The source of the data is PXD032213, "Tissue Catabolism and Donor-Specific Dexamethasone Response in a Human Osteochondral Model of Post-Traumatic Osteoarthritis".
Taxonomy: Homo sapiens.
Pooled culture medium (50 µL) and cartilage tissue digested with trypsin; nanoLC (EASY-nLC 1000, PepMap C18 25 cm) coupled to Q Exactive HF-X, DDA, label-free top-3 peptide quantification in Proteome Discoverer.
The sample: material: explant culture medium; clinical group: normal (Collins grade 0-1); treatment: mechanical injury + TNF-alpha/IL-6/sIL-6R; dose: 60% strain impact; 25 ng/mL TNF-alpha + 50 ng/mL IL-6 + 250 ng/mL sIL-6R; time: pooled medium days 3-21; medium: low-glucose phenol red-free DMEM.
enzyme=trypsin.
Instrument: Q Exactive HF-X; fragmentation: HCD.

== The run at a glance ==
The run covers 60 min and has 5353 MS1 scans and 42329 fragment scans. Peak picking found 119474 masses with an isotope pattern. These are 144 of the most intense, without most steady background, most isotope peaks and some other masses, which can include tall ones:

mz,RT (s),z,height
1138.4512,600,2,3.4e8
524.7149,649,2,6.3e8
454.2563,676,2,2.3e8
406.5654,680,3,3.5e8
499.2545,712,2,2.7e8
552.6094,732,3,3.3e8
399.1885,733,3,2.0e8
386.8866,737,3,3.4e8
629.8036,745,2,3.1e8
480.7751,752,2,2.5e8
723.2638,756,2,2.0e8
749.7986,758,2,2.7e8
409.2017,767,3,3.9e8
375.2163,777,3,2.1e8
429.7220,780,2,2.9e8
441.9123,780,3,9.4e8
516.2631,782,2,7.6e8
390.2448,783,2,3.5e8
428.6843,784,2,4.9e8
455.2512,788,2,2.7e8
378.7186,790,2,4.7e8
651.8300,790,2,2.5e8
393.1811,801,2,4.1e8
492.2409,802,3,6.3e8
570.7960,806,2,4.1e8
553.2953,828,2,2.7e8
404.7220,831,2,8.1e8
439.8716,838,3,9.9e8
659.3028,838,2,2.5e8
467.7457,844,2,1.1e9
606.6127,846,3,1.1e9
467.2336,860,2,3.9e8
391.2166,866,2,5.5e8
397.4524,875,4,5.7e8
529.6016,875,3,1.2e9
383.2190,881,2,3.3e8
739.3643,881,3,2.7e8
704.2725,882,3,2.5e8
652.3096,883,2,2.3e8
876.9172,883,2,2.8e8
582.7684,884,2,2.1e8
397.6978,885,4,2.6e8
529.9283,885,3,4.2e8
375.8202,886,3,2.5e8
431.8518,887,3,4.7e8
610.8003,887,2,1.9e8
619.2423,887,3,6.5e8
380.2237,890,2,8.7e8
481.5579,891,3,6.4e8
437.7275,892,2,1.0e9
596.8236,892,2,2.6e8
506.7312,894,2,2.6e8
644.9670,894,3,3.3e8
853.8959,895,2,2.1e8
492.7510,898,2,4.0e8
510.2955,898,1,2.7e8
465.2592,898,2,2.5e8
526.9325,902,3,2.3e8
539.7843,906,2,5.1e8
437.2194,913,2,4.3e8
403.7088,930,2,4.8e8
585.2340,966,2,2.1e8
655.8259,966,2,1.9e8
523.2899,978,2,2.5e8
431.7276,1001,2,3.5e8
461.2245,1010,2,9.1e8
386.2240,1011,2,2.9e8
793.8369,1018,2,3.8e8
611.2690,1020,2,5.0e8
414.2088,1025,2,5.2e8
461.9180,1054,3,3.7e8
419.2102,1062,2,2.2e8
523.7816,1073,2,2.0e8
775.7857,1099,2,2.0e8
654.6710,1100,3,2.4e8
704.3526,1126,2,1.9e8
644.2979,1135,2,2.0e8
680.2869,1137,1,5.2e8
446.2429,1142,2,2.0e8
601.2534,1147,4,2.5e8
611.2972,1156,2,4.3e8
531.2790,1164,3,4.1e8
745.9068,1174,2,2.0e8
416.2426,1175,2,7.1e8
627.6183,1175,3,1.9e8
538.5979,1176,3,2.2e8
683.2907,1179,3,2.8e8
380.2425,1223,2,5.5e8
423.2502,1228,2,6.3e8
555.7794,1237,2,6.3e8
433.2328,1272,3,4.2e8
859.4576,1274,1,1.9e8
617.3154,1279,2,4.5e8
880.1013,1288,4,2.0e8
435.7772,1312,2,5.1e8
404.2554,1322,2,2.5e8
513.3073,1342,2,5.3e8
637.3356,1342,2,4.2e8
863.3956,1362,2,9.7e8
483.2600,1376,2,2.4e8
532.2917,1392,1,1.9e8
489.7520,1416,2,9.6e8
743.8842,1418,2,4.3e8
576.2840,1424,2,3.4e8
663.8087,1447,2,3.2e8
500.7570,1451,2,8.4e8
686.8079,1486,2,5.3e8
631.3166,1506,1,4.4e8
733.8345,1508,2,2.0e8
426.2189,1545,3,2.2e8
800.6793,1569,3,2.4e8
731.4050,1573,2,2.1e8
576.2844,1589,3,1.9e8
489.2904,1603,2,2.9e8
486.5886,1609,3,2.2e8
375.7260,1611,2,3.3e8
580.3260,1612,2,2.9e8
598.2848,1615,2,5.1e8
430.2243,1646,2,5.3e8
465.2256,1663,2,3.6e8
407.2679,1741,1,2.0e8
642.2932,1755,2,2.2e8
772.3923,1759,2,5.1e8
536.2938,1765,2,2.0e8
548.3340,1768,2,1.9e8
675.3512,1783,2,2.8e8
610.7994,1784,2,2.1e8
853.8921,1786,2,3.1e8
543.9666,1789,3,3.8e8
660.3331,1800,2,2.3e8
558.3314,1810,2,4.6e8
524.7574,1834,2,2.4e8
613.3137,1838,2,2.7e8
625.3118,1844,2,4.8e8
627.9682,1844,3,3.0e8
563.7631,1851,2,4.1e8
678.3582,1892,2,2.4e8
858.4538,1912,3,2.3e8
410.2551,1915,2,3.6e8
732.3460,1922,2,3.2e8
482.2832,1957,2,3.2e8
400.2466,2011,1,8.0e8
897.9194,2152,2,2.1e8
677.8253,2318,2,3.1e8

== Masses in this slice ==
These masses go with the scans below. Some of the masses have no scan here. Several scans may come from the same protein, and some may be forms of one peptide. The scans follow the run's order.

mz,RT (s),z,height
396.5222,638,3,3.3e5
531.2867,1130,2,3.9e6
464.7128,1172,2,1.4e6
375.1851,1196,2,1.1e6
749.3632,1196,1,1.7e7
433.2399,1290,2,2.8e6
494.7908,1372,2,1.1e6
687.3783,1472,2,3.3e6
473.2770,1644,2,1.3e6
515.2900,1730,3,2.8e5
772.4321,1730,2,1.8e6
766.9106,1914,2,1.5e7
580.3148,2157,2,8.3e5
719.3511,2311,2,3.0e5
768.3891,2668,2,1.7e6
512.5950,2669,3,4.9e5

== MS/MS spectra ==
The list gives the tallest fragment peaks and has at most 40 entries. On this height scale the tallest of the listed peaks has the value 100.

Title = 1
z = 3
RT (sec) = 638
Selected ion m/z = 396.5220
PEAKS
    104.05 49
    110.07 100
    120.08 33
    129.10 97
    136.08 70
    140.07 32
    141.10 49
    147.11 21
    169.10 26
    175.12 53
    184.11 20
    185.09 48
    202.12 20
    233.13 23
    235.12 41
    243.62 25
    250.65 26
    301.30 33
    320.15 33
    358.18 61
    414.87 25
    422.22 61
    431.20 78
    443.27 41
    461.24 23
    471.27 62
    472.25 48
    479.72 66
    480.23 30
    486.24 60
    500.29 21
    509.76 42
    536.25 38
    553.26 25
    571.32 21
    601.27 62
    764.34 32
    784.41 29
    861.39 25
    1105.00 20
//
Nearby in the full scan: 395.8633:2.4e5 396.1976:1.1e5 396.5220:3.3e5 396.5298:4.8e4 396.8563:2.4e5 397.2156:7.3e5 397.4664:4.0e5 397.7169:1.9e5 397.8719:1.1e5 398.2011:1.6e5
Rank 1: QTPPYDSSHR
Reliability: near certain
Alternative assignments: n/a
Assignments: 110.07 [immonium H], 136.08 [immonium Y], 175.12 [y1], 202.12 [a2], 243.62 [y4++], 320.15 [y8+++], 431.20 [y7++], 479.72 [y8++], 486.24 [y4], 601.27 [y5], 764.34 [y6], 861.39 [y7]

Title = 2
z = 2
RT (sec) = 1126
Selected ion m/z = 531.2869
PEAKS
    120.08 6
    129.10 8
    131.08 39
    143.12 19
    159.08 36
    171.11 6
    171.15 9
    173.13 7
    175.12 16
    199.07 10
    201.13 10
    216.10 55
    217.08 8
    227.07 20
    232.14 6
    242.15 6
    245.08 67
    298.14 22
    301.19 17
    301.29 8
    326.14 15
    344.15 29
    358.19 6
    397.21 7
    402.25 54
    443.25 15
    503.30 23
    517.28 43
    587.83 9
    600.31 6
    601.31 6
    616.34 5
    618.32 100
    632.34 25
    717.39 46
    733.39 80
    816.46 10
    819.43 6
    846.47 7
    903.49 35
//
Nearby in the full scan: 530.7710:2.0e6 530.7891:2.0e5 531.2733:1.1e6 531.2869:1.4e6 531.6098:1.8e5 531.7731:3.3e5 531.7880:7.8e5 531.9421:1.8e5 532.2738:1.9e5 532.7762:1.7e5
Rank 1: SAGLTETLNR
Reliability: near certain
Alternative assignments: n/a
Assignments: 131.08 [a2], 143.12 [internal GL-CO], 159.08 [b2], 171.11 [internal GL], 175.12 [y1], 216.10 [b3], 242.15 [internal AGL], 358.19 [y6-H2O++], 402.25 [y3], 443.25 [y8-H2O++], 503.30 [y4], 632.34 [y5], 733.39 [y6], 846.47 [y7], 903.49 [y8]

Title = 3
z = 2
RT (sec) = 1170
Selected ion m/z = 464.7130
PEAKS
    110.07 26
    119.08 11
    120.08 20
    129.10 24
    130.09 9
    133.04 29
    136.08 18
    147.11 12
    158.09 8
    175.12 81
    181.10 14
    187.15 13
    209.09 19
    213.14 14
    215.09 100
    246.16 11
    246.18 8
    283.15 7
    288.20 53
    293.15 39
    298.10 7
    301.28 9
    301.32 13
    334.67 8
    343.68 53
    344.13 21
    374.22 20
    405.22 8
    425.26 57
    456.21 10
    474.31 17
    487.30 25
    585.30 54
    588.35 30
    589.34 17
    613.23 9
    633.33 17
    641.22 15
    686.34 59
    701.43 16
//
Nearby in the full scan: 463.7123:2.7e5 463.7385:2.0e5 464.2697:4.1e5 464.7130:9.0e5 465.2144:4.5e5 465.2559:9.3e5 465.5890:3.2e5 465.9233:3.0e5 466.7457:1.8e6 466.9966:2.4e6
Rank 1: C(pyrocam)VTC(cam)HLR
Reliability: likely
Alternative assignments: n/a
Assignments: 110.07 [immonium H], 133.04 [immonium C(cam)], 158.09 [y1-NH3], 175.12 [y1], 215.09 [a2], 288.20 [y2], 293.15 [y4++], 298.10 [internal C(cam)H], 334.67 [y5-H2O++], 343.68 [y5++], 344.13 [b3], 425.26 [y3], 585.30 [y4], 641.22 [b5], 686.34 [y5]

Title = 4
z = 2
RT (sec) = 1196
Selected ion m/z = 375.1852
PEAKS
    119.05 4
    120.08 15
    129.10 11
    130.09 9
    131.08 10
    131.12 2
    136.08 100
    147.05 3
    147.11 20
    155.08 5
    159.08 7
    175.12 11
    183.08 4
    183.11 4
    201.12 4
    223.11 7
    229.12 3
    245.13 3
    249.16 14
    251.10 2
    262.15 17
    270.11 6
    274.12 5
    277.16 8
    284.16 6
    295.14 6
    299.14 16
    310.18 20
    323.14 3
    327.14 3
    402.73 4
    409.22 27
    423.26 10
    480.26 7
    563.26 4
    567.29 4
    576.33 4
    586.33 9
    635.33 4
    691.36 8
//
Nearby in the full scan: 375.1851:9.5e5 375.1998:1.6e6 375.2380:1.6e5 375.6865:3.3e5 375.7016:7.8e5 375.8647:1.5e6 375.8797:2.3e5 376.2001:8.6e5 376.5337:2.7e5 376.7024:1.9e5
Rank 1: (pyro)-QASAFSR
Reliability: near certain
Alternative assignments: n/a
Assignments: 120.08 [immonium F], 155.08 [a2], 175.12 [y1], 183.08 [b2], 245.13 [y2-NH3], 262.15 [y2], 270.11 [b3], 323.14 [b4-H2O], 409.22 [y3], 480.26 [y4], 567.29 [y5]

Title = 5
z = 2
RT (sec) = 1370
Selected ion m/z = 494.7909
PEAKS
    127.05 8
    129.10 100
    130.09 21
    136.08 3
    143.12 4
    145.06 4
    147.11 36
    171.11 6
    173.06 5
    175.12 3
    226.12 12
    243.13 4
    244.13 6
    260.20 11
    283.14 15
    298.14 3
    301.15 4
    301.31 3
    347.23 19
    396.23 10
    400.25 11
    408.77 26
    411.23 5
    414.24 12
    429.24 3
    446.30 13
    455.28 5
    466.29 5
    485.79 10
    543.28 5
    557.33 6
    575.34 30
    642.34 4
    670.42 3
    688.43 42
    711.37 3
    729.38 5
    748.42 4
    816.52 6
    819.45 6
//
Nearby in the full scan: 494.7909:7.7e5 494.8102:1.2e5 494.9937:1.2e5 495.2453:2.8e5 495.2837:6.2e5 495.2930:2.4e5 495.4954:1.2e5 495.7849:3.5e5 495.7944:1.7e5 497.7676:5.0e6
Rank 1: GDKLEVSLK
Reliability: near certain
Alternative assignments: n/a
Assignments: 129.10 [y1-H2O], 130.09 [y1-NH3], 145.06 [a2], 147.11 [y1], 173.06 [b2], 243.13 [internal LE], 244.13 [internal DK], 260.20 [y2], 283.14 [b3-H2O], 301.15 [b3], 347.23 [y3], 396.23 [b4-H2O], 400.25 [y7-NH3++], 408.77 [y7++], 414.24 [b4], 429.24 [internal LEVS], 446.30 [y4], 485.79 [parent-H2O++], 543.28 [b5], 557.33 [y5-H2O], 575.34 [y5], 642.34 [b6], 670.42 [y6-H2O], 688.43 [y6], 711.37 [b7-H2O], 729.38 [b7], 816.52 [y7]

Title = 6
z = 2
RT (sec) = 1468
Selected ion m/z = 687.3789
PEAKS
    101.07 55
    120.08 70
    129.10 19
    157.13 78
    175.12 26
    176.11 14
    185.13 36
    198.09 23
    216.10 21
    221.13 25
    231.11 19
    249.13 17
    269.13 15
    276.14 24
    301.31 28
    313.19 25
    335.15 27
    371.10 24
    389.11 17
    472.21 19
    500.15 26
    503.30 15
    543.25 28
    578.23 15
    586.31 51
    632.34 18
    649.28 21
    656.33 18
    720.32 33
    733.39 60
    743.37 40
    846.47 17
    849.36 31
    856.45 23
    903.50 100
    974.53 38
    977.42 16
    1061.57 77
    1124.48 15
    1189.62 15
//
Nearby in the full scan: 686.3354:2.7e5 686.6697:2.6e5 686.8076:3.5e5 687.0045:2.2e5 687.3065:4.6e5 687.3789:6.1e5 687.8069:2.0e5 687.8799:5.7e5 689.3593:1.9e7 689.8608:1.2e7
Compared with scan 2, the neutral mass is about 312.18 Da heavier. Shared peaks include scan 2's y1, y4, y5, y6, y7 and y8.
Rank 1: AIQSAGLTETLNR
Reliability: near certain
Alternative assignments: n/a
Assignments: 101.07 [immonium Q], 157.13 [a2], 175.12 [y1], 185.13 [b2], 198.09 [internal QS-H2O], 216.10 [internal QS], 313.19 [b3], 503.30 [y4], 586.31 [y11-H2O++], 632.34 [y5], 733.39 [y6], 846.47 [y7], 903.50 [y8], 974.53 [y9], 1061.57 [y10], 1189.62 [y11]

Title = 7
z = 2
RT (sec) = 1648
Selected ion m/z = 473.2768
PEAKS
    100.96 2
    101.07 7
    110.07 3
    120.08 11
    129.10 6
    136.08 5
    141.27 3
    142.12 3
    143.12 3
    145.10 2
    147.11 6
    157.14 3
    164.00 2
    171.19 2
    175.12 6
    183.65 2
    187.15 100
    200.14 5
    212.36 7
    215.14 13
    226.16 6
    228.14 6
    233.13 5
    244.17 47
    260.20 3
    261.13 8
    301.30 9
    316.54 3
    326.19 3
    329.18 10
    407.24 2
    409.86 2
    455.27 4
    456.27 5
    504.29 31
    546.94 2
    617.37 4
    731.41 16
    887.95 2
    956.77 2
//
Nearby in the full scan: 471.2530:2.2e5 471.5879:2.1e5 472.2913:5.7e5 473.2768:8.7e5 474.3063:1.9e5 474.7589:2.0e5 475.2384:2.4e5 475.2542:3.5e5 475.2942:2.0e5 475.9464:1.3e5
Rank 1: TINIPYPK
Reliability: near certain
Alternative assignments: n/a
Assignments: 129.10 [y1-H2O], 136.08 [immonium Y], 147.11 [y1], 187.15 [a2], 200.14 [internal IN-CO], 215.14 [b2], 226.16 [y2-H2O], 228.14 [internal IN], 233.13 [internal PY-CO], 244.17 [y2], 261.13 [internal PY], 329.18 [b3], 407.24 [y3], 504.29 [y4], 617.37 [y5], 731.41 [y6]

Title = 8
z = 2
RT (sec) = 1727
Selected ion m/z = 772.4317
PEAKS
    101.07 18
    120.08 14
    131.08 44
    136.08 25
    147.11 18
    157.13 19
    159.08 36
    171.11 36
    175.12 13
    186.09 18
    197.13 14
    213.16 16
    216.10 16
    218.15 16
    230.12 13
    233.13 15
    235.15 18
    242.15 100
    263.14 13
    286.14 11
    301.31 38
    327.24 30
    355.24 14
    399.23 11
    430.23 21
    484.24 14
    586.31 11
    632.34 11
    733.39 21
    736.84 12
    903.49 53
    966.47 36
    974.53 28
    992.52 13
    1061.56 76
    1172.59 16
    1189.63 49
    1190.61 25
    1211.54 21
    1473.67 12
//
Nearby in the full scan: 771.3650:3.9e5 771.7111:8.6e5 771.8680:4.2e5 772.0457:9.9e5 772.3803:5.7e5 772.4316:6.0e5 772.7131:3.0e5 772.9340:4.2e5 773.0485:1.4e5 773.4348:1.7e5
Against scan 6, the neutral mass is about 170.11 Da heavier. Shared peaks include that scan's y1, y5, y6, y8, y9, y10 and y11. Shifted by that mass: that scan's b2 to 355.24 (b4 here).
Rank 1: VAAIQSAGLTETLNR
Reliability: near certain
Alternative assignments: n/a
Assignments: 101.07 [immonium Q], 131.08 [internal SA-CO], 159.08 [internal SA], 171.11 [b2], 175.12 [y1], 216.10 [internal QS], 242.15 [b3], 327.24 [a4], 355.24 [b4], 586.31 [y11-H2O++], 632.34 [y5], 733.39 [y6], 903.49 [y8], 974.53 [y9], 1061.56 [y10], 1172.59 [y11-NH3], 1189.63 [y11]

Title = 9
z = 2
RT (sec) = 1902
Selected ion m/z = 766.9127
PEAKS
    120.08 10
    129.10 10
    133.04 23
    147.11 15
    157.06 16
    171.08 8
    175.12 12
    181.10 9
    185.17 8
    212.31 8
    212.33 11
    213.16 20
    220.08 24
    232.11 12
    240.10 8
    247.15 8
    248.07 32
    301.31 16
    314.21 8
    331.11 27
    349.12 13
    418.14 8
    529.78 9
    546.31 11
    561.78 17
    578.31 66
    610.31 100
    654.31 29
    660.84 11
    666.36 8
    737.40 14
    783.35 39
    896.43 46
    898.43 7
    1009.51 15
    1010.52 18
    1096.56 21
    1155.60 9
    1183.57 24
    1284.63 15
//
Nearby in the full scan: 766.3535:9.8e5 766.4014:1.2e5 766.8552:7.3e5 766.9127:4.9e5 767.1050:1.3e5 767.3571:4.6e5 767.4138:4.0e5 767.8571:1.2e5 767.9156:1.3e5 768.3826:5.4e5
Rank 1: VLTPP(ox)MGTVM(ox)DVLK
Reliability: long shot
Alternative assignments: VLTPP(ox)M(ox)GTVMDVLK [long shot]; VLTPPM(ox)GTVM(ox)DVLK [long shot]
Assignments (best match): 129.10 [y1-H2O], 147.11 [y1], 185.17 [a2], 213.16 [b2], 314.21 [b3], 529.78 [y10-CH4SO++], 561.78 [y10++], 578.31 [y11-CH4SO++], 610.31 [y11++], 660.84 [y12++], 1009.51 [y9], 1010.52 [y9 M+1]

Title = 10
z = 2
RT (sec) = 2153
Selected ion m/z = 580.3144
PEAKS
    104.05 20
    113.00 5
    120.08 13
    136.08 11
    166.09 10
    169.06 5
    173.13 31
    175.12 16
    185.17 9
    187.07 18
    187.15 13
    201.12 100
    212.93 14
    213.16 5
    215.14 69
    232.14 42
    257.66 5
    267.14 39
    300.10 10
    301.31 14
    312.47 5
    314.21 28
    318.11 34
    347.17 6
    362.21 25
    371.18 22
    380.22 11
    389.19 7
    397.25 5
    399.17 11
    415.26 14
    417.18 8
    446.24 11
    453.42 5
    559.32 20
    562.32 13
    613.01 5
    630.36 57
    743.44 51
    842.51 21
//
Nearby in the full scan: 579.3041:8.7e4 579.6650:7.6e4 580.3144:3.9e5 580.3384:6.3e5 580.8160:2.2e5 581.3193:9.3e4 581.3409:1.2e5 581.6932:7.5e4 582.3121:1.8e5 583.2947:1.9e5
Rank 1: EGMVIALVDGR
Reliability: near certain
Alternative assignments: n/a
Assignments: 104.05 [immonium M], 169.06 [b2-H2O], 175.12 [y1], 185.17 [internal VI-CO], 187.07 [b2], 213.16 [internal VI], 232.14 [y2], 300.10 [b3-H2O], 318.11 [b3], 347.17 [y3], 389.19 [a4], 399.17 [b4-H2O], 417.18 [b4], 446.24 [y4], 559.32 [y5], 630.36 [y6], 743.44 [y7], 842.51 [y8]

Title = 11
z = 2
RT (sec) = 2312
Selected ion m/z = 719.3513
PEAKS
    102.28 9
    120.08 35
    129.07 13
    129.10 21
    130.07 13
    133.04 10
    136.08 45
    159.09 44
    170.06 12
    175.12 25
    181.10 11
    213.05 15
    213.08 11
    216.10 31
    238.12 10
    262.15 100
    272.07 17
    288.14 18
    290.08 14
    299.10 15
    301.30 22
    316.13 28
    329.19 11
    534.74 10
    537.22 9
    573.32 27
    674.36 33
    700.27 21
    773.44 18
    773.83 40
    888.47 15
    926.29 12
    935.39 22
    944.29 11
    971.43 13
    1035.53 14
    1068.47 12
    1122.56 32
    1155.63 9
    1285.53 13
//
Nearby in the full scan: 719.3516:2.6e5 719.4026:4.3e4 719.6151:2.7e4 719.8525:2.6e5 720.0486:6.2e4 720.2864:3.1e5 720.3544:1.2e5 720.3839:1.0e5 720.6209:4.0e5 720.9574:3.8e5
Rank 1: WESFDVTPAVMR
Reliability: near certain
Alternative assignments: n/a
Assignments: 120.08 [immonium F], 159.09 [immonium W], 175.12 [y1], 288.14 [a2], 316.13 [b2], 573.32 [y5], 674.36 [y6], 773.44 [y7], 888.47 [y8], 1035.53 [y9], 1122.56 [y10]

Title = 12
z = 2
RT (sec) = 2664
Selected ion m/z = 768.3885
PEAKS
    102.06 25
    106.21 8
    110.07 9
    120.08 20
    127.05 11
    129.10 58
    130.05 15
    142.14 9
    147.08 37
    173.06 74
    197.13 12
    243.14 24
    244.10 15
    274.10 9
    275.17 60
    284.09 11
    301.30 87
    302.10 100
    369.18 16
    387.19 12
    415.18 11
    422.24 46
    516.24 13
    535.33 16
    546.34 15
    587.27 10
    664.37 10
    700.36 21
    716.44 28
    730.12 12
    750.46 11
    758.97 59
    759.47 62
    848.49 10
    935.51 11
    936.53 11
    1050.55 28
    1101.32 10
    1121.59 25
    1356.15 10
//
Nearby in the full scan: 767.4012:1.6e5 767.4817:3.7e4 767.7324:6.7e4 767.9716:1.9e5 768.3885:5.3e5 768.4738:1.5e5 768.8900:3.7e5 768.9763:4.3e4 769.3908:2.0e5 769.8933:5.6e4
Rank 1: GDELADSALEIFKQ
Reliability: near certain
Alternative assignments: n/a
Assignments: 102.06 [immonium E], 120.08 [immonium F], 130.05 [y1-NH3], 147.08 [y1], 173.06 [b2], 243.14 [internal EL], 274.10 [a3], 275.17 [y2], 284.09 [b3-H2O], 302.10 [b3], 415.18 [b4], 422.24 [y3], 535.33 [y4], 664.37 [y5], 848.49 [y7], 1050.55 [y9], 1121.59 [y10]

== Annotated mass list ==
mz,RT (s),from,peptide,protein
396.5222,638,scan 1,QTPPYDSSHR,FAM20C
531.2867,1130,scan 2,SAGLTETLNR,TGFBI
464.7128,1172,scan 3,C(pyrocam)VTC(cam)HLR (uncertain),"FAP, if the peptide is right"
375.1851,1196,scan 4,(pyro)-QASAFSR,TGFBI
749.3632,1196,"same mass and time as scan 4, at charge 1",(pyro)-QASAFSR,TGFBI
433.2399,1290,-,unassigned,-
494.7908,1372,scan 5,GDKLEVSLK,TGFBI
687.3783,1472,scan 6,AIQSAGLTETLNR,TGFBI
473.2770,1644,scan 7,TINIPYPK,FAP
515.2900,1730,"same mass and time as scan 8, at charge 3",VAAIQSAGLTETLNR,TGFBI
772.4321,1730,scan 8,VAAIQSAGLTETLNR,TGFBI
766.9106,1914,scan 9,VLTPP(ox)MGTVM(ox)DVLK (only a guess),"TGFBI, if the peptide is right"
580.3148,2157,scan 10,EGMVIALVDGR,FAP
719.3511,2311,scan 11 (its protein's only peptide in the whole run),WESFDVTPAVMR,BMP2 (rests on one peptide)
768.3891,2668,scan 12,GDELADSALEIFKQ,TGFBI
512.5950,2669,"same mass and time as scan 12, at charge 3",GDELADSALEIFKQ,TGFBI

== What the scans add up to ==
- Scans 2, 4, 5, 6, 8 and 12: 6 peptides of Transforming growth factor-beta-induced protein ig-h3 (TGFBI, Q15582). These scans cover residues 519-533, 594-602 and 643-662 of its 683 residues. Scan 9 may belong here too.
- Scans 7 and 10: 2 peptides of Prolyl endopeptidase FAP (FAP, Q12884). These scans cover residues 247-254 and 565-575 of its 760 residues. Scan 3 may belong here too.